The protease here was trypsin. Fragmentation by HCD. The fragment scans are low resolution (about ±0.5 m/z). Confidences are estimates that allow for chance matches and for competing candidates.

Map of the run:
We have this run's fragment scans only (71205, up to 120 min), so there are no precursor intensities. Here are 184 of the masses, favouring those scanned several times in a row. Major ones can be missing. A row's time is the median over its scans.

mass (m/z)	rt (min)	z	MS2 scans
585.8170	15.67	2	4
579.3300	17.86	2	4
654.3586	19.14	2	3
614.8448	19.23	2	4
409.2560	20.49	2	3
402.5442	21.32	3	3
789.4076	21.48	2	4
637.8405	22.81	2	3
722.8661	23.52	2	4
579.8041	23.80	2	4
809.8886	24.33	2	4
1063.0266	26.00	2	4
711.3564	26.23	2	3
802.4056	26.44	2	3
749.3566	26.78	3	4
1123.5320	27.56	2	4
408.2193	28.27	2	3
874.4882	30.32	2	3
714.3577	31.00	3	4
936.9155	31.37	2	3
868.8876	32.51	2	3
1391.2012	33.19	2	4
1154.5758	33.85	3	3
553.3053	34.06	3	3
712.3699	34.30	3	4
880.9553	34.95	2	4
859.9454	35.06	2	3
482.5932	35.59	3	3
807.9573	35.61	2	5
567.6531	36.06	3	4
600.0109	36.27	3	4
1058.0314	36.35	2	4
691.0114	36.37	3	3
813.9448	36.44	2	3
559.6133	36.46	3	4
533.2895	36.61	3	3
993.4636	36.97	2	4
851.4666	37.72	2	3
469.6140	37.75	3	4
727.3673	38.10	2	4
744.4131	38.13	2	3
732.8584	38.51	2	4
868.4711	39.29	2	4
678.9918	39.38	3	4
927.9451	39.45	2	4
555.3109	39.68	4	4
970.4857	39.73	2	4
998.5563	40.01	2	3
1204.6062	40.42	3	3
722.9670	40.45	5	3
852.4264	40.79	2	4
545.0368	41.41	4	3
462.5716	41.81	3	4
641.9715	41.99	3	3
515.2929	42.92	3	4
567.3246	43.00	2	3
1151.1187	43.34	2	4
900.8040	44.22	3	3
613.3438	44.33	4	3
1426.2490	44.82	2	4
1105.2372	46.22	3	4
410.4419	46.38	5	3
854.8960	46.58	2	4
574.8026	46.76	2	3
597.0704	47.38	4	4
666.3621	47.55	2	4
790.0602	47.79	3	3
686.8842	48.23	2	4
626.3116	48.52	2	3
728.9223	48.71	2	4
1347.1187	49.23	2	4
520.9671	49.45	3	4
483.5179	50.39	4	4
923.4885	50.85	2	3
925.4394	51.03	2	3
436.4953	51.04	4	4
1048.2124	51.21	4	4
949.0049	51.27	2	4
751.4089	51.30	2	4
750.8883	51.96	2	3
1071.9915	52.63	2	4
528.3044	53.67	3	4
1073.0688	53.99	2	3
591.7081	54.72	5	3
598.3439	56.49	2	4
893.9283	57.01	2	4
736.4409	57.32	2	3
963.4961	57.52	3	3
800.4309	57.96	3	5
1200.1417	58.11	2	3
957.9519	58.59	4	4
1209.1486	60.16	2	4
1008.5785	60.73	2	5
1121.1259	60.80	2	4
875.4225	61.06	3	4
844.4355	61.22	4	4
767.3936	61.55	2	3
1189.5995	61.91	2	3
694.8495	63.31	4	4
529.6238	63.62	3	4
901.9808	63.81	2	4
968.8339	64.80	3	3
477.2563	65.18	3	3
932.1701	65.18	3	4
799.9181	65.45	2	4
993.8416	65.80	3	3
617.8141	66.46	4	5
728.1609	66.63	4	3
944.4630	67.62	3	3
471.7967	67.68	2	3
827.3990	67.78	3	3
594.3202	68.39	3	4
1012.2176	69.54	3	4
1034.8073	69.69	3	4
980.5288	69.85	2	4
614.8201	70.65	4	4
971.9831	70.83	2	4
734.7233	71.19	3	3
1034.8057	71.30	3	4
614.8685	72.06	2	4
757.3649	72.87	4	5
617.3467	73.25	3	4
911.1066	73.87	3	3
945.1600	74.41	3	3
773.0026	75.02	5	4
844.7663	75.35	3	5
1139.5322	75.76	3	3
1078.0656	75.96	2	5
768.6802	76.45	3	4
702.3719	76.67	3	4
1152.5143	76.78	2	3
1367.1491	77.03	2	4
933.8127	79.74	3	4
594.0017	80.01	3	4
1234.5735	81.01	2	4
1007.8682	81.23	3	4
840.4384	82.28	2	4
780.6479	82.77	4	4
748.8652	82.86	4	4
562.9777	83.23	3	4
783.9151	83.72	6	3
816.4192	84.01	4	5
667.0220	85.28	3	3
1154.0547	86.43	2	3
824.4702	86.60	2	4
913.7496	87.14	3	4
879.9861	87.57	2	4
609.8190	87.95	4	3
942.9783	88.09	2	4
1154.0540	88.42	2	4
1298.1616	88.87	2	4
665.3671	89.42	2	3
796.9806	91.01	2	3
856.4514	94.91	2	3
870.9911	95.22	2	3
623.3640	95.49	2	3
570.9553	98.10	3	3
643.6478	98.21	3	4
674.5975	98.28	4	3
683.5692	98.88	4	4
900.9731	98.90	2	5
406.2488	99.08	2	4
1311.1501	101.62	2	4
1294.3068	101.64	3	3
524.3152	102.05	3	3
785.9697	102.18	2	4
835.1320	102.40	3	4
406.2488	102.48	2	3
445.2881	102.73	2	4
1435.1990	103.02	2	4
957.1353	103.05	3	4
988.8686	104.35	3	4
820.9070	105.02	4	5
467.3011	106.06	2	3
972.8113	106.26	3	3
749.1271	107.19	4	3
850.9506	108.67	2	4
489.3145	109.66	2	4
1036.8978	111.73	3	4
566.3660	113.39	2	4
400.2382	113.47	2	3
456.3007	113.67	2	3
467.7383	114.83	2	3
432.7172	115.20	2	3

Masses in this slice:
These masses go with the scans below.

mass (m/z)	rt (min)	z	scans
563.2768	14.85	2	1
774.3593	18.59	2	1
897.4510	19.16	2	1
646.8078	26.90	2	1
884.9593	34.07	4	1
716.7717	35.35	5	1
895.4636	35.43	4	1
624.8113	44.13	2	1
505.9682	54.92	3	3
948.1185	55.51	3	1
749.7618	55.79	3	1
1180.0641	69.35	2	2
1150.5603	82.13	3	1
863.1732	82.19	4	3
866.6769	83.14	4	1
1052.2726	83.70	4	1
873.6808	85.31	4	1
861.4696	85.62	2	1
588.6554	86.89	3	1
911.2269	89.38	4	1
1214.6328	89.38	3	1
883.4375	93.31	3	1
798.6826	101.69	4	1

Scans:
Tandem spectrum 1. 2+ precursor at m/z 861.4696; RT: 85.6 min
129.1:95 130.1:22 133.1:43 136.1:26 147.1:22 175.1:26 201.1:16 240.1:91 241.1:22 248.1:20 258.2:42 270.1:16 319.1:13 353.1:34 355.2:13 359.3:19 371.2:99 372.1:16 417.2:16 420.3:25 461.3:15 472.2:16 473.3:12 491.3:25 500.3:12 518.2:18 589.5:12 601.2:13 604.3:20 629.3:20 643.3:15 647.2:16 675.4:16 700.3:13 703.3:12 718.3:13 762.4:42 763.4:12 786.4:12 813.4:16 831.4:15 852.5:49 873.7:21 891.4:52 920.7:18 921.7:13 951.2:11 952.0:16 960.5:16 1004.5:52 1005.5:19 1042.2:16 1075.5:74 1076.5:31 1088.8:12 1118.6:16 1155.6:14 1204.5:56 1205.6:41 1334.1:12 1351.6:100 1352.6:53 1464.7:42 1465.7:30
Possible identities:
- EKIFEALESALATATK (firm)
Peak annotations:
129.1 95 y1-H2O
130.1 22 unknown
133.1 43 unknown
136.1 26 unknown
147.1 22 y1
175.1 26 unknown
201.1 16 unknown
240.1 91 b2-H2O
241.1 22 unknown
248.1 20 y2
258.2 42 b2
270.1 16 unknown
319.1 13 y3
353.1 34 b3-H2O
355.2 13 unknown
359.3 19 unknown
371.2 99 b3
372.1 16 b3 isotope
417.2 16 unknown
420.3 25 y4
461.3 15 unknown
472.2 16 unknown
473.3 12 unknown
491.3 25 y5
500.3 12 b4-H2O
518.2 18 b4
589.5 12 unknown
601.2 13 unknown
604.3 20 y6
629.3 20 b5-H2O
643.3 15 unknown
647.2 16 b5
675.4 16 y7
700.3 13 b6-H2O
703.3 12 unknown
718.3 13 b6
762.4 42 y8
763.4 12 y8 isotope
786.4 12 unknown
813.4 16 b7-H2O
831.4 15 b7
852.5 49 precursor-H2O++
873.7 21 unknown
891.4 52 y9
920.7 18 unknown
921.7 13 unknown
951.2 11 unknown
952.0 16 unknown
960.5 16 b8
1004.5 52 y10
1005.5 19 y10 isotope
1042.2 16 unknown
1075.5 74 y11
1076.5 31 y11 isotope
1088.8 12 unknown
1118.6 16 b10
1155.6 14 unknown
1204.5 56 y12
1205.6 41 y12 isotope
1334.1 12 unknown
1351.6 100 y13
1352.6 53 y13 isotope
1464.7 42 y14
1465.7 30 y14 isotope

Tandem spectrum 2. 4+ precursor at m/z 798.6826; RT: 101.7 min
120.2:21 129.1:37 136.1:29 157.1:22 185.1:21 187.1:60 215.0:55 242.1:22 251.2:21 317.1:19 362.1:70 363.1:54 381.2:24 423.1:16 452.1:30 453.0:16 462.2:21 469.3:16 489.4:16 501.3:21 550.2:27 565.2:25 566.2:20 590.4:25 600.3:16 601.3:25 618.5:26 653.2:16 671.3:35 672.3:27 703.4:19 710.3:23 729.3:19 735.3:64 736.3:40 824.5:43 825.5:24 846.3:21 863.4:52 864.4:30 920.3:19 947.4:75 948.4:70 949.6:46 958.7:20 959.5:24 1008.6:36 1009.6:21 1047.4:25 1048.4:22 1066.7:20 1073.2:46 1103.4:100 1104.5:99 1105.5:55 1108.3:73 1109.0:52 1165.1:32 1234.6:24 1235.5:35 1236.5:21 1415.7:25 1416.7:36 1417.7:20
Possible identities:
- RVLLLDN(+0.98)LSDYIKPGMSVEAIQGIIASM(+15.99)K (tentative)
Peak annotations:
120.2 21 unknown
129.1 37 a1 or y1-H2O
136.1 29 Imm-Y
157.1 22 unknown
185.1 21 b3++
187.1 60 unknown
215.0 55 unknown
242.1 22 b4++
251.2 21 unknown
317.1 19 unknown
362.1 70 unknown
363.1 54 unknown
381.2 24 y3
423.1 16 unknown
452.1 30 y4
453.0 16 unknown
462.2 21 unknown
469.3 16 unknown
489.4 16 unknown
501.3 21 unknown
550.2 27 unknown
565.2 25 y5
566.2 20 unknown
590.4 25 unknown
600.3 16 unknown
601.3 25 unknown
618.5 26 unknown
653.2 16 unknown
671.3 35 unknown
672.3 27 unknown
703.4 19 unknown
710.3 23 b6
729.3 19 unknown
735.3 64 y7
736.3 40 unknown
824.5 43 y16++
825.5 24 unknown
846.3 21 y8-NH3
863.4 52 y8
864.4 30 y8 isotope
920.3 19 unknown
947.4 75 unknown
948.4 70 unknown
949.6 46 unknown
958.7 20 unknown
959.5 24 y9-NH3 or b17++
1008.6 36 b18++
1009.6 21 unknown
1047.4 25 y10
1048.4 22 unknown
1066.7 20 unknown
1073.2 46 b19++
1103.4 100 unknown
1104.5 99 unknown
1105.5 55 unknown
1108.3 73 b20++
1109.0 52 unknown
1165.1 32 b21++
1234.6 24 unknown
1235.5 35 unknown
1236.5 21 unknown
1415.7 25 unknown
1416.7 36 b12
1417.7 20 b12 isotope

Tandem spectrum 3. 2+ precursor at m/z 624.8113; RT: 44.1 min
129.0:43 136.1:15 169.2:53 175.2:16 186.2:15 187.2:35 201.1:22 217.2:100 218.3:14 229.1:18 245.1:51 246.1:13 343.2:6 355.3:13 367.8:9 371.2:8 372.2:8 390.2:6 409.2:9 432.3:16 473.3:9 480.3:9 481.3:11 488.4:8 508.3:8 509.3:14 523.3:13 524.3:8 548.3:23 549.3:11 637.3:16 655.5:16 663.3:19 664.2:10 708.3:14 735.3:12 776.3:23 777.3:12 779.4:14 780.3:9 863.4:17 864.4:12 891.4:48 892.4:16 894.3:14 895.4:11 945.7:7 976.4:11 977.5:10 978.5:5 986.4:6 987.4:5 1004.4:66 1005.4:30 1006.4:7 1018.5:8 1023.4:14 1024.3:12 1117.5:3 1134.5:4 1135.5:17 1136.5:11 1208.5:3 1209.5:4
Possible identities:
- IMIDLDGTENK (firm)
Peak annotations:
129.0 43 y1-H2O
136.1 15 unknown
169.2 53 unknown
175.2 16 unknown
186.2 15 unknown
187.2 35 unknown
201.1 22 unknown
217.2 100 a2
218.3 14 unknown
229.1 18 unknown
245.1 51 b2
246.1 13 unknown
343.2 6 unknown
355.3 13 unknown
367.8 9 unknown
371.2 8 unknown
372.2 8 y3-H2O
390.2 6 y3
409.2 9 unknown
432.3 16 unknown
473.3 9 b4
480.3 9 unknown
481.3 11 unknown
488.4 8 unknown
508.3 8 unknown
509.3 14 unknown
523.3 13 unknown
524.3 8 unknown
548.3 23 y5
549.3 11 y5 isotope
637.3 16 unknown
655.5 16 unknown
663.3 19 y6
664.2 10 y6 isotope
708.3 14 unknown
735.3 12 unknown
776.3 23 y7
777.3 12 y7 isotope
779.4 14 unknown
780.3 9 unknown
863.4 17 unknown
864.4 12 unknown
891.4 48 y8
892.4 16 y8 isotope
894.3 14 unknown
895.4 11 unknown
945.7 7 unknown
976.4 11 unknown
977.5 10 unknown
978.5 5 unknown
986.4 6 y9-H2O
987.4 5 unknown
1004.4 66 y9
1005.4 30 y9 isotope
1006.4 7 unknown
1018.5 8 unknown
1023.4 14 unknown
1024.3 12 unknown
1117.5 3 y10-H2O
1134.5 4 unknown
1135.5 17 y10
1136.5 11 y10 isotope
1208.5 3 unknown
1209.5 4 unknown

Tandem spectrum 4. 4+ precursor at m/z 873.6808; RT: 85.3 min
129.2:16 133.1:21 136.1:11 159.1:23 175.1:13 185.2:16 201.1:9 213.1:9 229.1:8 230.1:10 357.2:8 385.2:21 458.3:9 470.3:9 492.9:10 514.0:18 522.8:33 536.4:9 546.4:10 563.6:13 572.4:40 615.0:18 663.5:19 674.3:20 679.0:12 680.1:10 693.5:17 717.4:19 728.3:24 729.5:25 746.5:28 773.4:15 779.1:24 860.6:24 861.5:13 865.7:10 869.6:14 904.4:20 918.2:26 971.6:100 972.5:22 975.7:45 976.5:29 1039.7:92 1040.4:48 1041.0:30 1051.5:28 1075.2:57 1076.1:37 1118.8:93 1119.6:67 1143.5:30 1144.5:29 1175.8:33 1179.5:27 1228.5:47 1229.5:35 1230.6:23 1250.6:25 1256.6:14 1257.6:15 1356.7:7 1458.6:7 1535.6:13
Possible identities:
- ESWQDK(+42.05)VEVLSAGADDYVTKPFHIEEVMAR (fair)
Peak annotations:
129.2 16 unknown
133.1 21 unknown
136.1 11 Imm-Y
159.1 23 Imm-W
175.1 13 y1
185.2 16 unknown
201.1 9 unknown
213.1 9 unknown
229.1 8 y2-NH3
230.1 10 unknown
357.2 8 unknown
385.2 21 b3-H2O
458.3 9 b7++ or y4-H2O
470.3 9 unknown
492.9 10 y8++
514.0 18 unknown
522.8 33 b8++
536.4 9 unknown
546.4 10 unknown
563.6 13 unknown
572.4 40 b9++
615.0 18 y10++
663.5 19 unknown
674.3 20 y17+++
679.0 12 y11++
680.1 10 unknown
693.5 17 y18+++
717.4 19 y6-NH3 or y19+++
728.3 24 unknown
729.5 25 y12++
746.5 28 unknown
773.4 15 unknown
779.1 24 y13++
860.6 24 y14++
861.5 13 unknown
865.7 10 unknown
869.6 14 unknown
904.4 20 unknown
918.2 26 y15++
971.6 100 unknown
972.5 22 unknown
975.7 45 y16++
976.5 29 unknown
1039.7 92 y18++
1040.4 48 unknown
1041.0 30 unknown
1051.5 28 unknown
1075.2 57 y19++
1076.1 37 unknown
1118.8 93 y20++
1119.6 67 unknown
1143.5 30 b9
1144.5 29 unknown
1175.8 33 unknown
1179.5 27 unknown
1228.5 47 y10
1229.5 35 y10 isotope
1230.6 23 unknown
1250.6 25 unknown
1256.6 14 b10
1257.6 15 unknown
1356.7 7 y11
1458.6 7 unknown
1535.6 13 unknown

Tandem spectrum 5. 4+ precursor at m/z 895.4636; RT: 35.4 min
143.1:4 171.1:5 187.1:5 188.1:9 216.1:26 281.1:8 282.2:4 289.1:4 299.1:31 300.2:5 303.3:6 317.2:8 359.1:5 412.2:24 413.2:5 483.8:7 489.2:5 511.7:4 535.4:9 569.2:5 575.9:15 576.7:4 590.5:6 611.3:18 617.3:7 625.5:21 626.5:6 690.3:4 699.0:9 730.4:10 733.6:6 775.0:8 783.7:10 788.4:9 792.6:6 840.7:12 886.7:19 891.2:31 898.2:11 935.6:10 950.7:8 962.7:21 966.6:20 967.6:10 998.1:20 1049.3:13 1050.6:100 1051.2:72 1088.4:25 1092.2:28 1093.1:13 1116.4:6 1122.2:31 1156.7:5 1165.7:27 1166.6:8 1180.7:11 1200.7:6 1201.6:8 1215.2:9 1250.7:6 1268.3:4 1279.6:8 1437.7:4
Possible identities:
- NTTIPTK(+42.01)HSQVFSTAEDNQSAVTIHVLQGERK (fair)
Peak annotations:
143.1 4 unknown
171.1 5 unknown
187.1 5 unknown
188.1 9 a2
216.1 26 b2
281.1 8 unknown
282.2 4 unknown
289.1 4 a3
299.1 31 b3-H2O
300.2 5 unknown
303.3 6 y2
317.2 8 b3
359.1 5 unknown
412.2 24 b4-H2O
413.2 5 unknown
483.8 7 y8++
489.2 5 y4
511.7 4 b9++
535.4 9 unknown
569.2 5 unknown
575.9 15 b10++
576.7 4 unknown
590.5 6 unknown
611.3 18 b6-NH3
617.3 7 y5
625.5 21 b11++
626.5 6 unknown
690.3 4 unknown
699.0 9 b12++
730.4 10 y6
733.6 6 unknown
775.0 8 unknown
783.7 10 y14++
788.4 9 unknown
792.6 6 unknown
840.7 12 y15++
886.7 19 unknown
891.2 31 precursor-H2O++++
898.2 11 y16++
935.6 10 b8
950.7 8 unknown
962.7 21 y17++
966.6 20 y8
967.6 10 y8 isotope
998.1 20 y18++
1049.3 13 unknown
1050.6 100 y28+++
1051.2 72 unknown
1088.4 25 y29+++
1092.2 28 y20++
1093.1 13 unknown
1116.4 6 unknown
1122.2 31 y30+++
1156.7 5 y21-H2O++
1165.7 27 y21++
1166.6 8 unknown
1180.7 11 y10
1200.7 6 unknown
1201.6 8 unknown
1215.2 9 y22++
1250.7 6 b23++
1268.3 4 unknown
1279.6 8 unknown
1437.7 4 y13

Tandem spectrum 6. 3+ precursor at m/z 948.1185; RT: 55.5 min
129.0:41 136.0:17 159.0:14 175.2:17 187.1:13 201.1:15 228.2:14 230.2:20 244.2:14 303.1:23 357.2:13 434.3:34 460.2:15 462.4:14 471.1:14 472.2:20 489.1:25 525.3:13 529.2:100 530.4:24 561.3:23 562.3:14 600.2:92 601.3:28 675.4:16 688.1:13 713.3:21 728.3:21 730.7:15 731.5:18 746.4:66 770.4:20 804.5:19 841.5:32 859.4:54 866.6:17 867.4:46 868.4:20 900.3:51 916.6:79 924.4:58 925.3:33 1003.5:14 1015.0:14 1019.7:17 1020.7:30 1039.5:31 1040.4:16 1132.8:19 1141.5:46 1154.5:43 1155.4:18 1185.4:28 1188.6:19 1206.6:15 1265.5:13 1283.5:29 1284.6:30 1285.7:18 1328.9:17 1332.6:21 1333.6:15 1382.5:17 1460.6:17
Possible identities:
- VSSGTEPNRAWFQVEDDGPGIAPEQR (firm)
Peak annotations:
129.0 41 unknown
136.0 17 unknown
159.0 14 Imm-W
175.2 17 y1
187.1 13 b2
201.1 15 unknown
228.2 14 unknown
230.2 20 unknown
244.2 14 unknown
303.1 23 y2
357.2 13 y6++
434.3 34 y8++
460.2 15 unknown
462.4 14 unknown
471.1 14 unknown
472.2 20 unknown
489.1 25 unknown
525.3 13 unknown
529.2 100 y4
530.4 24 y4 isotope
561.3 23 b6
562.3 14 unknown
600.2 92 y5
601.3 28 y5 isotope
675.4 16 unknown
688.1 13 unknown
713.3 21 y6
728.3 21 unknown
730.7 15 b13++
731.5 18 unknown
746.4 66 unknown
770.4 20 y7
804.5 19 unknown
841.5 32 unknown
859.4 54 unknown
866.6 17 unknown
867.4 46 y8
868.4 20 y8 isotope
900.3 51 unknown
916.6 79 unknown
924.4 58 y9
925.3 33 y9 isotope
1003.5 14 unknown
1015.0 14 unknown
1019.7 17 unknown
1020.7 30 unknown
1039.5 31 y10
1040.4 16 y10 isotope
1132.8 19 unknown
1141.5 46 y20++
1154.5 43 y11
1155.4 18 y11 isotope
1185.4 28 b11
1188.6 19 unknown
1206.6 15 unknown
1265.5 13 y12-H2O
1283.5 29 y12
1284.6 30 unknown
1285.7 18 unknown
1328.9 17 y24++
1332.6 21 b12
1333.6 15 b12 isotope
1382.5 17 y13
1460.6 17 b13

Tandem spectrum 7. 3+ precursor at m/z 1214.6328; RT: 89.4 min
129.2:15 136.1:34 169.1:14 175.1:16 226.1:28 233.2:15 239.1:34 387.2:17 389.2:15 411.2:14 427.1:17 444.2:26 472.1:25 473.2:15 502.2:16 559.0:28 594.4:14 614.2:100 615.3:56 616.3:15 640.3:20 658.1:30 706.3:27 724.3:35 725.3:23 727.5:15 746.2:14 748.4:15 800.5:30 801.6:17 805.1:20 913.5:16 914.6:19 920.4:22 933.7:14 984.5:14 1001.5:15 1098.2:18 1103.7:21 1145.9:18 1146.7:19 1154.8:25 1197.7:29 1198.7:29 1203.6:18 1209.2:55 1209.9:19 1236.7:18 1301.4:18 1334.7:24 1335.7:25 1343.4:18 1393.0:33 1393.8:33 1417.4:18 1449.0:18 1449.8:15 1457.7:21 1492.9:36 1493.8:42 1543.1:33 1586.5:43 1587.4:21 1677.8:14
Possible identities:
- GNYHSVSITINATHIEQVETLYEELGKIDIVR (firm)
Peak annotations:
129.2 15 unknown
136.1 34 Imm-Y
169.1 14 unknown
175.1 16 y1
226.1 28 unknown
233.2 15 unknown
239.1 34 unknown
387.2 17 y3
389.2 15 unknown
411.2 14 unknown
427.1 17 unknown
444.2 26 unknown
472.1 25 b4
473.2 15 unknown
502.2 16 y4
559.0 28 b5
594.4 14 unknown
614.2 100 unknown
615.3 56 y5
616.3 15 y5 isotope
640.3 20 b6-H2O
658.1 30 b6
706.3 27 unknown
724.3 35 y12++
725.3 23 unknown
727.5 15 unknown
746.2 14 unknown
748.4 15 b14++
800.5 30 y7
801.6 17 y7 isotope
805.1 20 b15++
913.5 16 y8
914.6 19 unknown
920.4 22 unknown
933.7 14 b17++
984.5 14 unknown
1001.5 15 unknown
1098.2 18 b20++
1103.7 21 unknown
1145.9 18 unknown
1146.7 19 unknown
1154.8 25 b21++
1197.7 29 unknown
1198.7 29 unknown
1203.6 18 unknown
1209.2 55 unknown
1209.9 19 unknown
1236.7 18 unknown
1301.4 18 unknown
1334.7 24 y11
1335.7 25 y11 isotope
1343.4 18 unknown
1393.0 33 y24++
1393.8 33 unknown
1417.4 18 unknown
1449.0 18 y25++
1449.8 15 unknown
1457.7 21 unknown
1492.9 36 y26++
1493.8 42 unknown
1543.1 33 unknown
1586.5 43 unknown
1587.4 21 unknown
1677.8 14 y14

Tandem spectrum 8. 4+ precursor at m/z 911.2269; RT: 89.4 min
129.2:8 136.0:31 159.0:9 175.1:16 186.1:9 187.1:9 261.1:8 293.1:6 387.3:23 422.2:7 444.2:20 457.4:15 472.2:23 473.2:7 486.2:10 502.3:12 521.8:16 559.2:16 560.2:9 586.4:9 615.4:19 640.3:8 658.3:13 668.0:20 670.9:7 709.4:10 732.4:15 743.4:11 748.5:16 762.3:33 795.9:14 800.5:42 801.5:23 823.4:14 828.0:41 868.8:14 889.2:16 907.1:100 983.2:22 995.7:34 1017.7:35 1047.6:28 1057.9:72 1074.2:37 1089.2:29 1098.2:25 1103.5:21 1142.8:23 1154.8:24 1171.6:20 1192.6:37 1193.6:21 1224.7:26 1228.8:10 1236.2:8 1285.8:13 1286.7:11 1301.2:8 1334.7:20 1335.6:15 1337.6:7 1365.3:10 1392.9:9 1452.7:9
Same neutral mass as scan 7, in a different charge state and at about the same time. Recurring here: scan 7's b21++, y1, y3, y4, y5, y7, y11 and y24++.
Possible identities:
- GNYHSVSITINATHIEQVETLYEELGKIDIVR (firm)
Peak annotations:
129.2 8 unknown
136.0 31 Imm-Y
159.0 9 unknown
175.1 16 y1
186.1 9 unknown
187.1 9 unknown
261.1 8 unknown
293.1 6 unknown
387.3 23 y3
422.2 7 unknown
444.2 20 a4
457.4 15 y8++
472.2 23 b4
473.2 7 b4 isotope
486.2 10 unknown
502.3 12 y4
521.8 16 y9++
559.2 16 b5
560.2 9 unknown
586.4 9 y10++
615.4 19 y5
640.3 8 b6-H2O
658.3 13 b6
668.0 20 y11++
670.9 7 b13-H2O++
709.4 10 unknown
732.4 15 b20+++
743.4 11 y6
748.5 16 b14++
762.3 33 y19+++
795.9 14 y20+++ or b15-H2O++
800.5 42 y7
801.5 23 y7 isotope
823.4 14 unknown
828.0 41 unknown
868.8 14 unknown
889.2 16 y15++ or y23-H2O+++
907.1 100 unknown
983.2 22 b18++
995.7 34 y26+++
1017.7 35 y17++
1047.6 28 b19++
1057.9 72 y28+++
1074.2 37 y18++
1089.2 29 b20-H2O++
1098.2 25 b20++
1103.5 21 y29+++
1142.8 23 y19++
1154.8 24 b21++
1171.6 20 y10
1192.6 37 unknown
1193.6 21 unknown
1224.7 26 unknown
1228.8 10 y21++
1236.2 8 b22++
1285.8 13 y22++
1286.7 11 unknown
1301.2 8 unknown
1334.7 20 y11
1335.6 15 y11 isotope
1337.6 7 unknown
1365.3 10 b24++
1392.9 9 y24++
1452.7 9 unknown

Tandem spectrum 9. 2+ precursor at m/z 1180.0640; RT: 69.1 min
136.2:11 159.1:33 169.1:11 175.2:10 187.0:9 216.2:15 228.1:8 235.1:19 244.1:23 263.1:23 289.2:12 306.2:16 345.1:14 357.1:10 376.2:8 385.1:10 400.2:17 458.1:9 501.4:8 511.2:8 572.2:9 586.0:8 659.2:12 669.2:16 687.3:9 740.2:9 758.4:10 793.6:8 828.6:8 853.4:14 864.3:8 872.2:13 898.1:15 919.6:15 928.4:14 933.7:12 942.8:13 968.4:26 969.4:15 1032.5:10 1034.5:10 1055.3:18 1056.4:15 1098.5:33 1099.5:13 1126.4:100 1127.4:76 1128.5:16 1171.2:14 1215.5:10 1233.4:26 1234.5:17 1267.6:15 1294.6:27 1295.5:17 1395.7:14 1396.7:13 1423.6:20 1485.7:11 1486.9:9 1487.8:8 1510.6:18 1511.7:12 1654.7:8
Possible identities:
- YVLTGRYDSAPATDGSGTALGWT (firm)
Peak annotations:
136.2 11 unknown
159.1 33 Imm-W
169.1 11 unknown
175.2 10 unknown
187.0 9 unknown
216.2 15 unknown
228.1 8 unknown
235.1 19 a2
244.1 23 unknown
263.1 23 b2
289.2 12 unknown
306.2 16 y2
345.1 14 y3-H2O
357.1 10 unknown
376.2 8 b3
385.1 10 unknown
400.2 17 unknown
458.1 9 y4-H2O
501.4 8 unknown
511.2 8 unknown
572.2 9 unknown
586.0 8 unknown
659.2 12 unknown
669.2 16 unknown
687.3 9 y7-H2O
740.2 9 unknown
758.4 10 unknown
793.6 8 unknown
828.6 8 unknown
853.4 14 b7
864.3 8 unknown
872.2 13 unknown
898.1 15 unknown
919.6 15 unknown
928.4 14 unknown
933.7 12 unknown
942.8 13 unknown
968.4 26 b8
969.4 15 b8 isotope
1032.5 10 unknown
1034.5 10 unknown
1055.3 18 b9
1056.4 15 b9 isotope
1098.5 33 y22++ or a10
1099.5 13 unknown
1126.4 100 b10
1127.4 76 b10 isotope
1128.5 16 unknown
1171.2 14 precursor-H2O++
1215.5 10 y13-H2O
1233.4 26 y13
1234.5 17 y13 isotope
1267.6 15 unknown
1294.6 27 b12
1295.5 17 b12 isotope
1395.7 14 b13
1396.7 13 b13 isotope
1423.6 20 unknown
1485.7 11 unknown
1486.9 9 unknown
1487.8 8 unknown
1510.6 18 b14
1511.7 12 b14 isotope
1654.7 8 b16

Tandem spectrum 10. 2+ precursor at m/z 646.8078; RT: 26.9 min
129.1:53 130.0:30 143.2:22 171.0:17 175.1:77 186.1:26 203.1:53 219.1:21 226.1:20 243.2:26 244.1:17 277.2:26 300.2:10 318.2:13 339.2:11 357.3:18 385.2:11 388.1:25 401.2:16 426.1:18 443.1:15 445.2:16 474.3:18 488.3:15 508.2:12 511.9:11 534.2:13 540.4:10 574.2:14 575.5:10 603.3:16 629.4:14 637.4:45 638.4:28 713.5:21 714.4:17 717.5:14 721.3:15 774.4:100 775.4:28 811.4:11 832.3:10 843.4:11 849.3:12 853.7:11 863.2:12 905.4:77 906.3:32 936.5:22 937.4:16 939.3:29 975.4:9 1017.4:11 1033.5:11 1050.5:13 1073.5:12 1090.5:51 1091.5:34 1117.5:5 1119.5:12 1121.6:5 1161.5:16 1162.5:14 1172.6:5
Possible identities:
- MAGQMGNERVTV (firm)
Peak annotations:
129.1 53 unknown
130.0 30 unknown
143.2 22 unknown
171.0 17 unknown
175.1 77 a2
186.1 26 unknown
203.1 53 b2
219.1 21 y2
226.1 20 unknown
243.2 26 unknown
244.1 17 unknown
277.2 26 unknown
300.2 10 y3-H2O
318.2 13 y3
339.2 11 unknown
357.3 18 unknown
385.2 11 unknown
388.1 25 b4
401.2 16 unknown
426.1 18 unknown
443.1 15 unknown
445.2 16 unknown
474.3 18 y4
488.3 15 b9++
508.2 12 unknown
511.9 11 unknown
534.2 13 unknown
540.4 10 unknown
574.2 14 unknown
575.5 10 unknown
603.3 16 y5
629.4 14 unknown
637.4 45 precursor-H2O++
638.4 28 unknown
713.5 21 unknown
714.4 17 unknown
717.5 14 y6
721.3 15 unknown
774.4 100 y7
775.4 28 y7 isotope
811.4 11 unknown
832.3 10 unknown
843.4 11 unknown
849.3 12 unknown
853.7 11 unknown
863.2 12 unknown
905.4 77 y8
906.3 32 y8 isotope
936.5 22 unknown
937.4 16 unknown
939.3 29 unknown
975.4 9 b9
1017.4 11 unknown
1033.5 11 y9
1050.5 13 unknown
1073.5 12 unknown
1090.5 51 y10
1091.5 34 y10 isotope
1117.5 5 unknown
1119.5 12 unknown
1121.6 5 unknown
1161.5 16 y11
1162.5 14 y11 isotope
1172.6 5 unknown

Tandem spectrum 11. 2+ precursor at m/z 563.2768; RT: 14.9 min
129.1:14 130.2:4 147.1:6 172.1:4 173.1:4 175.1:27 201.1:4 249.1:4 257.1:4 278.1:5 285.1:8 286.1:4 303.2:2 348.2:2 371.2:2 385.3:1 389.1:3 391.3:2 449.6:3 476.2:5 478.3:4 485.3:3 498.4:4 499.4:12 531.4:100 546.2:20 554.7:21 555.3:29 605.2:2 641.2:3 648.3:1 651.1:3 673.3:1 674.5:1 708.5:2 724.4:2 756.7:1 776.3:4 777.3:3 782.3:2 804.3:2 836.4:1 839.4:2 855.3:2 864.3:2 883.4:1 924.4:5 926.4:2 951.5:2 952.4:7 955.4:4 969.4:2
Possible identities:
- AGREAGVYM(+15.99)R (good)
Peak annotations:
129.1 14 b2
130.2 4 unknown
147.1 6 unknown
172.1 4 unknown
173.1 4 unknown
175.1 27 y1
201.1 4 unknown
249.1 4 unknown
257.1 4 a3
278.1 5 unknown
285.1 8 b3
286.1 4 unknown
303.2 2 unknown
348.2 2 unknown
371.2 2 unknown
385.3 1 unknown
389.1 3 unknown
391.3 2 unknown
449.6 3 unknown
476.2 5 b9++
478.3 4 unknown
485.3 3 unknown
498.4 4 unknown
499.4 12 y8++
531.4 100 unknown
546.2 20 unknown
554.7 21 unknown
555.3 29 unknown
605.2 2 unknown
641.2 3 unknown
648.3 1 unknown
651.1 3 unknown
673.3 1 unknown
674.5 1 unknown
708.5 2 unknown
724.4 2 unknown
756.7 1 unknown
776.3 4 a8
777.3 3 unknown
782.3 2 unknown
804.3 2 unknown
836.4 1 unknown
839.4 2 unknown
855.3 2 unknown
864.3 2 unknown
883.4 1 unknown
924.4 5 unknown
926.4 2 unknown
951.5 2 unknown
952.4 7 unknown
955.4 4 unknown
969.4 2 unknown

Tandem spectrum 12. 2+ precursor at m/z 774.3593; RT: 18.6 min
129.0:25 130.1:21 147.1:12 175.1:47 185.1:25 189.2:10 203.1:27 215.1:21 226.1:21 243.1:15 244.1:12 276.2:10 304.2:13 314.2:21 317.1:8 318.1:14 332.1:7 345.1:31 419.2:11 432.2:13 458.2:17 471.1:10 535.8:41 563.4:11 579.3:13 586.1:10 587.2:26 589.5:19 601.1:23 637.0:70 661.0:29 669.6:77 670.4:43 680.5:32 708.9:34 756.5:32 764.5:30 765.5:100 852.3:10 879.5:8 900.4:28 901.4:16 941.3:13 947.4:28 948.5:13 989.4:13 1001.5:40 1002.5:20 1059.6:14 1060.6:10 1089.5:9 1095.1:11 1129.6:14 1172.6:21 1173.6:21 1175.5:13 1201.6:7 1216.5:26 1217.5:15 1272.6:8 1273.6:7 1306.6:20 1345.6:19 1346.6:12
Possible identities:
- TTESQTHREMASGL (firm)
Peak annotations:
129.0 25 unknown
130.1 21 unknown
147.1 12 unknown
175.1 47 a2
185.1 25 b2-H2O
189.2 10 y2
203.1 27 b2
215.1 21 unknown
226.1 21 unknown
243.1 15 unknown
244.1 12 unknown
276.2 10 y3
304.2 13 a3
314.2 21 b3-H2O
317.1 8 unknown
318.1 14 unknown
332.1 7 b3
345.1 31 unknown
419.2 11 b4
432.2 13 unknown
458.2 17 unknown
471.1 10 unknown
535.8 41 b9++
563.4 11 unknown
579.3 13 unknown
586.1 10 unknown
587.2 26 unknown
589.5 19 unknown
601.1 23 unknown
637.0 70 b11++
661.0 29 unknown
669.6 77 unknown
670.4 43 unknown
680.5 32 b12++
708.9 34 b13++
756.5 32 unknown
764.5 30 unknown
765.5 100 precursor-H2O++
852.3 10 unknown
879.5 8 unknown
900.4 28 y8
901.4 16 y8 isotope
941.3 13 b8
947.4 28 unknown
948.5 13 unknown
989.4 13 unknown
1001.5 40 y9
1002.5 20 y9 isotope
1059.6 14 unknown
1060.6 10 unknown
1089.5 9 unknown
1095.1 11 unknown
1129.6 14 y10
1172.6 21 unknown
1173.6 21 unknown
1175.5 13 unknown
1201.6 7 b10
1216.5 26 y11
1217.5 15 y11 isotope
1272.6 8 b11
1273.6 7 b11 isotope
1306.6 20 unknown
1345.6 19 y12
1346.6 12 y12 isotope

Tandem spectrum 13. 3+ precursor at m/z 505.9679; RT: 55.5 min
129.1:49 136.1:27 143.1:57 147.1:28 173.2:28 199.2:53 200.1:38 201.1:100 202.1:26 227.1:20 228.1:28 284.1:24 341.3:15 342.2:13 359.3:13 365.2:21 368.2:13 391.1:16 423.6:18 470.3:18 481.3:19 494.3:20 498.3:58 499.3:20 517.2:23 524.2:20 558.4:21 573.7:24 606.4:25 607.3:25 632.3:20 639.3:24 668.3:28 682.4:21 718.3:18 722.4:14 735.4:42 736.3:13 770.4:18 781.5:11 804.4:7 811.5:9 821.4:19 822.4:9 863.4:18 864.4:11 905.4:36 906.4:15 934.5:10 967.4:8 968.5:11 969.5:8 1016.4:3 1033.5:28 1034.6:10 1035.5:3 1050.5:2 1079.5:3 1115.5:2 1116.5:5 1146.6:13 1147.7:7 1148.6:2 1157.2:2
Possible identities:
- KAANIIGIQIEFAK (firm)
Peak annotations:
129.1 49 y1-H2O
136.1 27 b3++
143.1 57 unknown
147.1 28 y1
173.2 28 unknown
199.2 53 unknown
200.1 38 unknown
201.1 100 y2-NH3
202.1 26 unknown
227.1 20 unknown
228.1 28 unknown
284.1 24 unknown
341.3 15 unknown
342.2 13 unknown
359.3 13 unknown
365.2 21 y3
368.2 13 y6++ or b4-NH3
391.1 16 b8++
423.6 18 unknown
470.3 18 a5
481.3 19 b5-NH3
494.3 20 y4
498.3 58 b5
499.3 20 b5 isotope
517.2 23 unknown
524.2 20 unknown
558.4 21 unknown
573.7 24 unknown
606.4 25 unknown
607.3 25 y5
632.3 20 unknown
639.3 24 unknown
668.3 28 b7
682.4 21 unknown
718.3 18 y6-NH3
722.4 14 unknown
735.4 42 y6
736.3 13 y6 isotope
770.4 18 unknown
781.5 11 b8
804.4 7 unknown
811.5 9 unknown
821.4 19 unknown
822.4 9 unknown
863.4 18 unknown
864.4 11 unknown
905.4 36 y8
906.4 15 y8 isotope
934.5 10 unknown
967.4 8 unknown
968.5 11 unknown
969.5 8 unknown
1016.4 3 unknown
1033.5 28 unknown
1034.6 10 unknown
1035.5 3 unknown
1050.5 2 unknown
1079.5 3 unknown
1115.5 2 unknown
1116.5 5 unknown
1146.6 13 unknown
1147.7 7 unknown
1148.6 2 unknown
1157.2 2 unknown

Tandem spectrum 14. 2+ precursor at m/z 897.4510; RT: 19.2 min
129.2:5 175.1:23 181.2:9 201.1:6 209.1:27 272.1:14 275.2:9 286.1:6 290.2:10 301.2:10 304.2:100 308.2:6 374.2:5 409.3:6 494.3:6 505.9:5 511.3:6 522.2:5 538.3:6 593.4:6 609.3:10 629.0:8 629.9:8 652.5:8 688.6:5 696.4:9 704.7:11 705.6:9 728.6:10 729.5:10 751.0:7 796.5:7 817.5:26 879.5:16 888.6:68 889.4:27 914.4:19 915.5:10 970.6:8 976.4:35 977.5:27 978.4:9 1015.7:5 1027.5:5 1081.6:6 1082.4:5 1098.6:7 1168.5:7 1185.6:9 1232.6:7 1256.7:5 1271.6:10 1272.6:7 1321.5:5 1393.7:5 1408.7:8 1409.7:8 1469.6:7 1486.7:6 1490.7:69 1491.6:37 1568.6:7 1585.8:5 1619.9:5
Possible identities:
- EELKVLEEQSAEFSR (speculative)
Peak annotations:
129.2 5 unknown
175.1 23 y1
181.2 9 unknown
201.1 6 unknown
209.1 27 unknown
272.1 14 unknown
275.2 9 unknown
286.1 6 unknown
290.2 10 unknown
301.2 10 unknown
304.2 100 unknown
308.2 6 unknown
374.2 5 unknown
409.3 6 y3
494.3 6 unknown
505.9 5 unknown
511.3 6 unknown
522.2 5 unknown
538.3 6 y4
593.4 6 b10++
609.3 10 y5
629.0 8 b11++
629.9 8 unknown
652.5 8 unknown
688.6 5 unknown
696.4 9 y6
704.7 11 unknown
705.6 9 unknown
728.6 10 unknown
729.5 10 unknown
751.0 7 unknown
796.5 7 unknown
817.5 26 unknown
879.5 16 unknown
888.6 68 precursor-H2O++
889.4 27 unknown
914.4 19 unknown
915.5 10 unknown
970.6 8 b8
976.4 35 unknown
977.5 27 unknown
978.4 9 unknown
1015.7 5 unknown
1027.5 5 unknown
1081.6 6 b9-NH3
1082.4 5 unknown
1098.6 7 b9
1168.5 7 b10-NH3
1185.6 9 b10
1232.6 7 unknown
1256.7 5 b11
1271.6 10 unknown
1272.6 7 unknown
1321.5 5 unknown
1393.7 5 unknown
1408.7 8 unknown
1409.7 8 unknown
1469.6 7 unknown
1486.7 6 unknown
1490.7 69 unknown
1491.6 37 unknown
1568.6 7 unknown
1585.8 5 unknown
1619.9 5 b14

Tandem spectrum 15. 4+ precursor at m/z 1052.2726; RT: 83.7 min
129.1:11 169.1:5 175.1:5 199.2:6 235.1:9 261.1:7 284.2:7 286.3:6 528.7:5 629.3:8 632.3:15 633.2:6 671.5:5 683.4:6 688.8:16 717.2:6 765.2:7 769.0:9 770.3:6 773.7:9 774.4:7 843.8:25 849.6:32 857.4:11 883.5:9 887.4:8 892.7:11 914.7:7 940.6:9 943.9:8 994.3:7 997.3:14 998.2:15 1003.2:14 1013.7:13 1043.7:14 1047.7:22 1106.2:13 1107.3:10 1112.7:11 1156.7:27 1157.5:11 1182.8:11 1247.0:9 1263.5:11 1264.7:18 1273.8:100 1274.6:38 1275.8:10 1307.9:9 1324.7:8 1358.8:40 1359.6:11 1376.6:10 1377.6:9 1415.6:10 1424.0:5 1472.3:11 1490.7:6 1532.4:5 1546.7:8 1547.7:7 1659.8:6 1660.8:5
Possible identities:
- ERPGVMFADMELIGIPHTIVLGDRNLDNDDIEYKYR as its M+1 isotope (fair)
- ERPGVMFADMELIGIPHTIVLGDRN(+0.98)LDNDDIEYKYR (speculative)
- ERPGVMFADMELIGIPHTIVLGDRNLDN(+0.98)DDIEYKYR (speculative)
The 1 Da shift has two readings: isotope or deamidation.
Peak annotations, taking the likeliest candidate:
129.1 11 unknown
169.1 5 unknown
175.1 5 y1
199.2 6 unknown
235.1 9 unknown
261.1 7 unknown
284.2 7 unknown
286.3 6 b2
528.7 5 unknown
629.3 8 y4
632.3 15 b11++
633.2 6 unknown
671.5 5 unknown
683.4 6 unknown
688.8 16 b12++
717.2 6 unknown
765.2 7 unknown
769.0 9 unknown
770.3 6 unknown
773.7 9 unknown
774.4 7 unknown
843.8 25 unknown
849.6 32 y21+++
857.4 11 y13++
883.5 9 b24+++
887.4 8 y22+++
892.7 11 unknown
914.7 7 unknown
940.6 9 unknown
943.9 8 y24+++ or y15++
994.3 7 unknown
997.3 14 unknown
998.2 15 b18++
1003.2 14 b9
1013.7 13 unknown
1043.7 14 unknown
1047.7 22 precursor-H2O++++
1106.2 13 y18++
1107.3 10 unknown
1112.7 11 unknown
1156.7 27 y19++
1157.5 11 unknown
1182.8 11 unknown
1247.0 9 b23++
1263.5 11 b11
1264.7 18 y21-H2O++
1273.8 100 y21++
1274.6 38 unknown
1275.8 10 unknown
1307.9 9 unknown
1324.7 8 b24++
1358.8 40 y23++
1359.6 11 unknown
1376.6 10 b12
1377.6 9 b12 isotope
1415.6 10 y24++
1424.0 5 unknown
1472.3 11 y25++
1490.7 6 unknown
1532.4 5 unknown
1546.7 8 b14
1547.7 7 b14 isotope
1659.8 6 b15
1660.8 5 b15 isotope

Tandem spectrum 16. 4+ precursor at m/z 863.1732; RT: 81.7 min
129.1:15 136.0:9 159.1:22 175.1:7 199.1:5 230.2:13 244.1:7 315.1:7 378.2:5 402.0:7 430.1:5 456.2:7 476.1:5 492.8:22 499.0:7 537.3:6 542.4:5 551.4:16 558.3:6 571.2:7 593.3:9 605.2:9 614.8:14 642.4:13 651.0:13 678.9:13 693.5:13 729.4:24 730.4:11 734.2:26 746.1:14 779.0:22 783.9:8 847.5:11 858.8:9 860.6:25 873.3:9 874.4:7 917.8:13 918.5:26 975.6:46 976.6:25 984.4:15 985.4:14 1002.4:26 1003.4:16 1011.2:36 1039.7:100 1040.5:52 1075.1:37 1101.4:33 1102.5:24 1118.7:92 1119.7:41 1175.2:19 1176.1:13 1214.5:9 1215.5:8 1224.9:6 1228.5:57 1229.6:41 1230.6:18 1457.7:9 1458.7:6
Possible identities:
- ESWQDKVEVLSAGADDYVTKPFHIEEVMAR (firm)
Peak annotations:
129.1 15 unknown
136.0 9 Imm-Y
159.1 22 Imm-W
175.1 7 y1
199.1 5 b2-H2O
230.2 13 unknown
244.1 7 unknown
315.1 7 unknown
378.2 5 unknown
402.0 7 unknown
430.1 5 unknown
456.2 7 unknown
476.1 5 y4
492.8 22 y8++ or b8-H2O++
499.0 7 unknown
537.3 6 unknown
542.4 5 unknown
551.4 16 b9++
558.3 6 unknown
571.2 7 unknown
593.3 9 unknown
605.2 9 y5
614.8 14 y10++
642.4 13 unknown
651.0 13 unknown
678.9 13 y11++
693.5 13 y18+++
729.4 24 y12++
730.4 11 unknown
734.2 26 y6
746.1 14 y20+++
779.0 22 y13++
783.9 8 y21+++
847.5 11 y7
858.8 9 precursor-H2O++++
860.6 25 y14++
873.3 9 b7
874.4 7 b7 isotope
917.8 13 y15++
918.5 26 unknown
975.6 46 y16++
976.6 25 unknown
984.4 15 y8
985.4 14 unknown
1002.4 26 b8
1003.4 16 b8 isotope
1011.2 36 y17++
1039.7 100 y18++
1040.5 52 unknown
1075.1 37 y19++
1101.4 33 b9
1102.5 24 b9 isotope
1118.7 92 y20++
1119.7 41 unknown
1175.2 19 y21++
1176.1 13 unknown
1214.5 9 b10
1215.5 8 b10 isotope
1224.9 6 unknown
1228.5 57 y10
1229.6 41 y10 isotope
1230.6 18 unknown
1457.7 9 y12
1458.7 6 y12 isotope

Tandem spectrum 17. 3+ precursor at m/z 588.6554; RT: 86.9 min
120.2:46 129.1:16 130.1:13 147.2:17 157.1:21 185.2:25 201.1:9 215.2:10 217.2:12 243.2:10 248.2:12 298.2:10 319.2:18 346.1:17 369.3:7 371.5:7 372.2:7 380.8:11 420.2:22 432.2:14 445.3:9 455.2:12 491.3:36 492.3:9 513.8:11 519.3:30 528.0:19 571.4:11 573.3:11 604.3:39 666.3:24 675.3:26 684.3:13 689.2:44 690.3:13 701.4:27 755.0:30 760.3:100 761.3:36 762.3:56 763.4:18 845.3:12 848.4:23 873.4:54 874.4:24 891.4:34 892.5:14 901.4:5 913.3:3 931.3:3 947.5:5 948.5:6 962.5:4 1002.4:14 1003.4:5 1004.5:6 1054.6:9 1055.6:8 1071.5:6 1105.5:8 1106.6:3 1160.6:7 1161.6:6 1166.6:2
Possible identities:
- (+42.01)-EKIFEALESALATATK (speculative)
- EK(+42.01)IFEALESALATATK (speculative)
The peaks do not settle the modification site.
Peak annotations, taking the likeliest candidate:
120.2 46 Imm-F
129.1 16 y1-H2O
130.1 13 unknown
147.2 17 y1
157.1 21 unknown
185.2 25 unknown
201.1 9 unknown
215.2 10 unknown
217.2 12 unknown
243.2 10 unknown
248.2 12 y2
298.2 10 unknown
319.2 18 y3
346.1 17 unknown
369.3 7 unknown
371.5 7 unknown
372.2 7 unknown
380.8 11 b6++
420.2 22 y4
432.2 14 unknown
445.3 9 unknown
455.2 12 unknown
491.3 36 y5
492.3 9 y5 isotope
513.8 11 unknown
519.3 30 unknown
528.0 19 unknown
571.4 11 unknown
573.3 11 unknown
604.3 39 y6
666.3 24 unknown
675.3 26 y7
684.3 13 unknown
689.2 44 b5
690.3 13 b5 isotope
701.4 27 unknown
755.0 30 unknown
760.3 100 b6
761.3 36 b6 isotope
762.3 56 y8
763.4 18 y8 isotope
845.3 12 unknown
848.4 23 unknown
873.4 54 b7
874.4 24 b7 isotope
891.4 34 y9
892.5 14 y9 isotope
901.4 5 unknown
913.3 3 unknown
931.3 3 unknown
947.5 5 unknown
948.5 6 unknown
962.5 4 unknown
1002.4 14 b8
1003.4 5 b8 isotope
1004.5 6 y10
1054.6 9 unknown
1055.6 8 unknown
1071.5 6 b9-H2O
1105.5 8 unknown
1106.6 3 unknown
1160.6 7 b10
1161.6 6 b10 isotope
1166.6 2 unknown

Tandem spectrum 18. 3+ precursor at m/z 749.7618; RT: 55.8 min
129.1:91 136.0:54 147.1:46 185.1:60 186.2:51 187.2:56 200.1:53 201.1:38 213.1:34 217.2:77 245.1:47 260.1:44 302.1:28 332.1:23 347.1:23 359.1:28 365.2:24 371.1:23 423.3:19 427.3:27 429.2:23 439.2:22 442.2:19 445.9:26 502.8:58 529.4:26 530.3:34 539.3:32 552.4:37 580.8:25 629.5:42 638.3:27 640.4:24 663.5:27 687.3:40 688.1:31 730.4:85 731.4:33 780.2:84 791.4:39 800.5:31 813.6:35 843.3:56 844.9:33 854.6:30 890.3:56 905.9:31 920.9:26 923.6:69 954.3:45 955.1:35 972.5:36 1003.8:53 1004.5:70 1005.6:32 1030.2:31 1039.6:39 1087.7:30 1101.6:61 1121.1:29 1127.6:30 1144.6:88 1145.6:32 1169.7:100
Possible identities:
- VKHPSEIVNVGDEITVK(+43.01)VLK (good)
Peak annotations:
129.1 91 unknown
136.0 54 unknown
147.1 46 y1
185.1 60 unknown
186.2 51 unknown
187.2 56 unknown
200.1 53 a2
201.1 38 unknown
213.1 34 unknown
217.2 77 unknown
245.1 47 unknown
260.1 44 y2
302.1 28 unknown
332.1 23 unknown
347.1 23 b3-H2O
359.1 28 y3
365.2 24 b3
371.1 23 unknown
423.3 19 unknown
427.3 27 unknown
429.2 23 unknown
439.2 22 unknown
442.2 19 unknown
445.9 26 b8++
502.8 58 b9++
529.4 26 unknown
530.3 34 y4
539.3 32 unknown
552.4 37 b10++
580.8 25 b11++
629.5 42 y5
638.3 27 b12++
640.4 24 unknown
663.5 27 b18+++
687.3 40 unknown
688.1 31 unknown
730.4 85 y6
731.4 33 y6 isotope
780.2 84 unknown
791.4 39 b7
800.5 31 unknown
813.6 35 unknown
843.3 56 unknown
844.9 33 unknown
854.6 30 unknown
890.3 56 unknown
905.9 31 unknown
920.9 26 unknown
923.6 69 unknown
954.3 45 unknown
955.1 35 unknown
972.5 36 y8
1003.8 53 unknown
1004.5 70 b9
1005.6 32 b9 isotope
1030.2 31 unknown
1039.6 39 unknown
1087.7 30 y9
1101.6 61 unknown
1121.1 29 unknown
1127.6 30 unknown
1144.6 88 y10
1145.6 32 y10 isotope
1169.7 100 unknown

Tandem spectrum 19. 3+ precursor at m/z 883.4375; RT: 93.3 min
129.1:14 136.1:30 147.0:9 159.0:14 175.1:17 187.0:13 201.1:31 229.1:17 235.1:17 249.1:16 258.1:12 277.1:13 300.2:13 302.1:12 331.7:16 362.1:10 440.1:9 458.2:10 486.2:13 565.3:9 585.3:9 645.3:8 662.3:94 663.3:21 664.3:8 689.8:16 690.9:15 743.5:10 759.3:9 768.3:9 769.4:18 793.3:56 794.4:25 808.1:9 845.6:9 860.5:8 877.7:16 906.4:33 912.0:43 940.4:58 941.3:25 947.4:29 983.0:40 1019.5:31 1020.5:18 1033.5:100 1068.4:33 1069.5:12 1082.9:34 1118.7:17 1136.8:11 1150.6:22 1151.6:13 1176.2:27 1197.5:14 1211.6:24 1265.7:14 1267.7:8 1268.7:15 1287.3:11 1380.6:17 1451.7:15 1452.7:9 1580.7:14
Possible identities:
- LYVQRVFIMDDAEQFMPNYLR (firm)
Peak annotations:
129.1 14 unknown
136.1 30 Imm-Y
147.0 9 unknown
159.0 14 unknown
175.1 17 y1
187.0 13 unknown
201.1 31 unknown
229.1 17 unknown
235.1 17 unknown
249.1 16 a2
258.1 12 unknown
277.1 13 b2
300.2 13 unknown
302.1 12 unknown
331.7 16 y5++
362.1 10 unknown
440.1 9 unknown
458.2 10 unknown
486.2 13 b4-H2O
565.3 9 y4
585.3 9 unknown
645.3 8 y5-NH3
662.3 94 y5
663.3 21 y5 isotope
664.3 8 unknown
689.8 16 unknown
690.9 15 unknown
743.5 10 unknown
759.3 9 b6
768.3 9 unknown
769.4 18 unknown
793.3 56 y6
794.4 25 y6 isotope
808.1 9 unknown
845.6 9 unknown
860.5 8 unknown
877.7 16 precursor-H2O+++
906.4 33 b7
912.0 43 unknown
940.4 58 y7
941.3 25 y7 isotope
947.4 29 unknown
983.0 40 unknown
1019.5 31 b8
1020.5 18 b8 isotope
1033.5 100 b17-H2O++
1068.4 33 y8
1069.5 12 y8 isotope
1082.9 34 unknown
1118.7 17 unknown
1136.8 11 unknown
1150.6 22 b9
1151.6 13 b9 isotope
1176.2 27 unknown
1197.5 14 y9
1211.6 24 unknown
1265.7 14 b10
1267.7 8 unknown
1268.7 15 unknown
1287.3 11 unknown
1380.6 17 b11
1451.7 15 b12
1452.7 9 b12 isotope
1580.7 14 b13

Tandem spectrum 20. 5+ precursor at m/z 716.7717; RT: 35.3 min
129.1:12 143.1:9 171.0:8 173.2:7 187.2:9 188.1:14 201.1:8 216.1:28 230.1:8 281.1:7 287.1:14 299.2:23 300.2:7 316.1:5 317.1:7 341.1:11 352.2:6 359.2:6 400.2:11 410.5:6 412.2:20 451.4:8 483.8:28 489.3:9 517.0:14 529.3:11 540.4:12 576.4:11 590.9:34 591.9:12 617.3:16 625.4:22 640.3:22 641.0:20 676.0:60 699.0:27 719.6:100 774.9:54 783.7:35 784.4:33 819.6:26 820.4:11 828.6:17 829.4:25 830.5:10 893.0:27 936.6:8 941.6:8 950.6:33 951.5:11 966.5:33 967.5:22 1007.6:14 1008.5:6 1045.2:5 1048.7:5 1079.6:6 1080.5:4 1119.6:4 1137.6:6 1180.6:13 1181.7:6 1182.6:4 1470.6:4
Possible identities:
- NTTIPTK(+43.01)HSQVFSTAEDNQSAVTIHVLQGERK (fair)
Peak annotations:
129.1 12 y1-H2O
143.1 9 unknown
171.0 8 unknown
173.2 7 unknown
187.2 9 unknown
188.1 14 a2
201.1 8 unknown
216.1 28 b2
230.1 8 unknown
281.1 7 unknown
287.1 14 unknown
299.2 23 b3-H2O
300.2 7 unknown
316.1 5 unknown
317.1 7 b3
341.1 11 unknown
352.2 6 unknown
359.2 6 unknown
400.2 11 b7++
410.5 6 unknown
412.2 20 b4-H2O
451.4 8 unknown
483.8 28 y8++
489.3 9 y4
517.0 14 unknown
529.3 11 unknown
540.4 12 y9++
576.4 11 b10++
590.9 34 y10++
591.9 12 unknown
617.3 16 y5
625.4 22 unknown
640.3 22 y11++
641.0 20 unknown
676.0 60 y12++
699.0 27 unknown
719.6 100 y13++
774.9 54 unknown
783.7 35 y14++
784.4 33 unknown
819.6 26 unknown
820.4 11 unknown
828.6 17 unknown
829.4 25 y7
830.5 10 y7 isotope
893.0 27 unknown
936.6 8 b8
941.6 8 unknown
950.6 33 b17++ or b26+++
951.5 11 unknown
966.5 33 y8
967.5 22 y8 isotope
1007.6 14 unknown
1008.5 6 unknown
1045.2 5 unknown
1048.7 5 y19++
1079.6 6 y9
1080.5 4 y9 isotope
1119.6 4 unknown
1137.6 6 unknown
1180.6 13 y10
1181.7 6 y10 isotope
1182.6 4 unknown
1470.6 4 unknown

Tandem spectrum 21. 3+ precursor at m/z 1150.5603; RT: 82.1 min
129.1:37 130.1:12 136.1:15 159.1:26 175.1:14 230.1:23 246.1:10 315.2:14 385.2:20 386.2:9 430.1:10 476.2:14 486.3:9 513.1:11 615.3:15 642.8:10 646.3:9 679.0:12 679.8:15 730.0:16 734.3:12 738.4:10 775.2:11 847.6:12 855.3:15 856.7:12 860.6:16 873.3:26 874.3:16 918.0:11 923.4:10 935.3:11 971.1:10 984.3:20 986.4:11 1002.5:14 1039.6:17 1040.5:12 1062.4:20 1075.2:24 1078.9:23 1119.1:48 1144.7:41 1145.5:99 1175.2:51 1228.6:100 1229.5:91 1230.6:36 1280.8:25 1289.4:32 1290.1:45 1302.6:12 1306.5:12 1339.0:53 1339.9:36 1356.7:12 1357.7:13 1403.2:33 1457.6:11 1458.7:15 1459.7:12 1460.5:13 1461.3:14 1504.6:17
The same neutral mass as scan 16, in a different charge state and at about the same time. The peaks in common include scan 16's y10, y11++, y12, y14++, y15++, y18++, y19++ and y21++.
Possible identities:
- ESWQDKVEVLSAGADDYVTKPFHIEEVMAR (firm)
Peak annotations:
129.1 37 unknown
130.1 12 unknown
136.1 15 Imm-Y
159.1 26 Imm-W
175.1 14 y1
230.1 23 unknown
246.1 10 y2
315.2 14 unknown
385.2 20 b3-H2O
386.2 9 unknown
430.1 10 unknown
476.2 14 y4
486.3 9 unknown
513.1 11 b4-H2O
615.3 15 unknown
642.8 10 unknown
646.3 9 b5
679.0 12 y11++
679.8 15 unknown
730.0 16 unknown
734.3 12 y6
738.4 10 unknown
775.2 11 unknown
847.6 12 y7
855.3 15 b7-H2O
856.7 12 unknown
860.6 16 y14++
873.3 26 b7
874.3 16 b7 isotope
918.0 11 y15++
923.4 10 unknown
935.3 11 unknown
971.1 10 unknown
984.3 20 y8
986.4 11 unknown
1002.5 14 unknown
1039.6 17 y18++
1040.5 12 unknown
1062.4 20 unknown
1075.2 24 y19++
1078.9 23 unknown
1119.1 48 unknown
1144.7 41 precursor-H2O+++
1145.5 99 unknown
1175.2 51 y21++
1228.6 100 y10
1229.5 91 y10 isotope
1230.6 36 unknown
1280.8 25 unknown
1289.4 32 y23++
1290.1 45 unknown
1302.6 12 unknown
1306.5 12 unknown
1339.0 53 y24++
1339.9 36 unknown
1356.7 12 y11
1357.7 13 unknown
1403.2 33 unknown
1457.6 11 y12
1458.7 15 unknown
1459.7 12 unknown
1460.5 13 y26++
1461.3 14 unknown
1504.6 17 unknown

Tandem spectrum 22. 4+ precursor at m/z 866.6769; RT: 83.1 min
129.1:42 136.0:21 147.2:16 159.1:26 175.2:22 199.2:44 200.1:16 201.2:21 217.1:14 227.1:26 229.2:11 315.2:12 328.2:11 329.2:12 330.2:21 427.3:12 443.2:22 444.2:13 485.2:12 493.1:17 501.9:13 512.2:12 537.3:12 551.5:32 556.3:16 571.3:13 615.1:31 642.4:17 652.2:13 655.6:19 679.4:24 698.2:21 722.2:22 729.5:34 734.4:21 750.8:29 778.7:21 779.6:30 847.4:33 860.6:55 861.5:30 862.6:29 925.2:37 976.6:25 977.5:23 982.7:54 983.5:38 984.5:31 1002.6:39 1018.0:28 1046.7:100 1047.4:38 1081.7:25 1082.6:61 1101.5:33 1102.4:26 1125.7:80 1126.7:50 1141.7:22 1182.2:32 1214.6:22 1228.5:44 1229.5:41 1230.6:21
Possible identities: no peptide assigned

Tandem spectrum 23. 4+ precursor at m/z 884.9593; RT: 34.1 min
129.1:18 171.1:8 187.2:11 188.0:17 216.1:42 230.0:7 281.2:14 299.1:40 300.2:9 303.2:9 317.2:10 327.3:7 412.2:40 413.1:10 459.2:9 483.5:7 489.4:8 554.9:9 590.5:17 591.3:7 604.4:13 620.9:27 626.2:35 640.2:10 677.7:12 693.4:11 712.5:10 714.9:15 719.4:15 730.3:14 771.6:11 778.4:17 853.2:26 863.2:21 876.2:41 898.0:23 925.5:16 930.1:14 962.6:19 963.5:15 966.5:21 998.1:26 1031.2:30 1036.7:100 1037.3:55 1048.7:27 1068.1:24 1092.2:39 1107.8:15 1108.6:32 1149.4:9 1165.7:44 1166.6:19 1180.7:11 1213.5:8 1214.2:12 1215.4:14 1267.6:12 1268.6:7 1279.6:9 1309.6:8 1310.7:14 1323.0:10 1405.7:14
Possible identities:
- NTTIPTKHSQVFSTAEDNQSAVTIHVLQGERK (firm)
Peak annotations:
129.1 18 y1-H2O
171.1 8 unknown
187.2 11 unknown
188.0 17 a2
216.1 42 b2
230.0 7 unknown
281.2 14 unknown
299.1 40 b3-H2O
300.2 9 unknown
303.2 9 y2
317.2 10 b3
327.3 7 unknown
412.2 40 b4-H2O
413.1 10 b4-H2O isotope
459.2 9 unknown
483.5 7 y8++
489.4 8 y4
554.9 9 b10++
590.5 17 unknown
591.3 7 unknown
604.4 13 b11++
620.9 27 unknown
626.2 35 unknown
640.2 10 unknown
677.7 12 unknown
693.4 11 unknown
712.5 10 unknown
714.9 15 unknown
719.4 15 y13++
730.3 14 y6
771.6 11 unknown
778.4 17 unknown
853.2 26 y23+++
863.2 21 unknown
876.2 41 unknown
898.0 23 y16++
925.5 16 unknown
930.1 14 unknown
962.6 19 y17++ or b9-H2O
963.5 15 unknown
966.5 21 y8
998.1 26 y18++
1031.2 30 unknown
1036.7 100 y28+++
1037.3 55 unknown
1048.7 27 y19++
1068.1 24 unknown
1092.2 39 y20++
1107.8 15 unknown
1108.6 32 b10
1149.4 9 unknown
1165.7 44 y21++
1166.6 19 unknown
1180.7 11 y10
1213.5 8 unknown
1214.2 12 unknown
1215.4 14 y22++
1267.6 12 unknown
1268.6 7 unknown
1279.6 9 y11 or y23++
1309.6 8 unknown
1310.7 14 unknown
1323.0 10 y24++
1405.7 14 unknown

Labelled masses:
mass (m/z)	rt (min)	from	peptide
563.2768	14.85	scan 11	AGREAGVYM(+15.99)R
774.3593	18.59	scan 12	TTESQTHREMASGL
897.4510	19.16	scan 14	EELKVLEEQSAEFSR (only a guess)
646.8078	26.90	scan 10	MAGQMGNERVTV
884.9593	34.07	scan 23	NTTIPTKHSQVFSTAEDNQSAVTIHVLQGERK
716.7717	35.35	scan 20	NTTIPTK(+43.01)HSQVFSTAEDNQSAVTIHVLQGERK (uncertain)
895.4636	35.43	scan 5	NTTIPTK(+42.01)HSQVFSTAEDNQSAVTIHVLQGERK (uncertain)
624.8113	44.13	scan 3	IMIDLDGTENK
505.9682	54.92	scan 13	KAANIIGIQIEFAK
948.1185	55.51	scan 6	VSSGTEPNRAWFQVEDDGPGIAPEQR
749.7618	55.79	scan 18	VKHPSEIVNVGDEITVK(+43.01)VLK
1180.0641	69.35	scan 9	YVLTGRYDSAPATDGSGTALGWT
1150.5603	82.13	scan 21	ESWQDKVEVLSAGADDYVTKPFHIEEVMAR
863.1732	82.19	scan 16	ESWQDKVEVLSAGADDYVTKPFHIEEVMAR
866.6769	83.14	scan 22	unassigned
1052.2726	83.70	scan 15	ERPGVMFADMELIGIPHTIVLGDRNLDNDDIEYKYR as its M+1 isotope (uncertain)
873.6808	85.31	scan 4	ESWQDK(+42.05)VEVLSAGADDYVTKPFHIEEVMAR (uncertain)
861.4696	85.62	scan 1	EKIFEALESALATATK
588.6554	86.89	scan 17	(+42.01)-EKIFEALESALATATK (only a guess)
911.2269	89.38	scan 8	GNYHSVSITINATHIEQVETLYEELGKIDIVR
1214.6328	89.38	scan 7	GNYHSVSITINATHIEQVETLYEELGKIDIVR
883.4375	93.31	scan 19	LYVQRVFIMDDAEQFMPNYLR
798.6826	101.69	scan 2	RVLLLDN(+0.98)LSDYIKPGMSVEAIQGIIASM(+15.99)K (uncertain)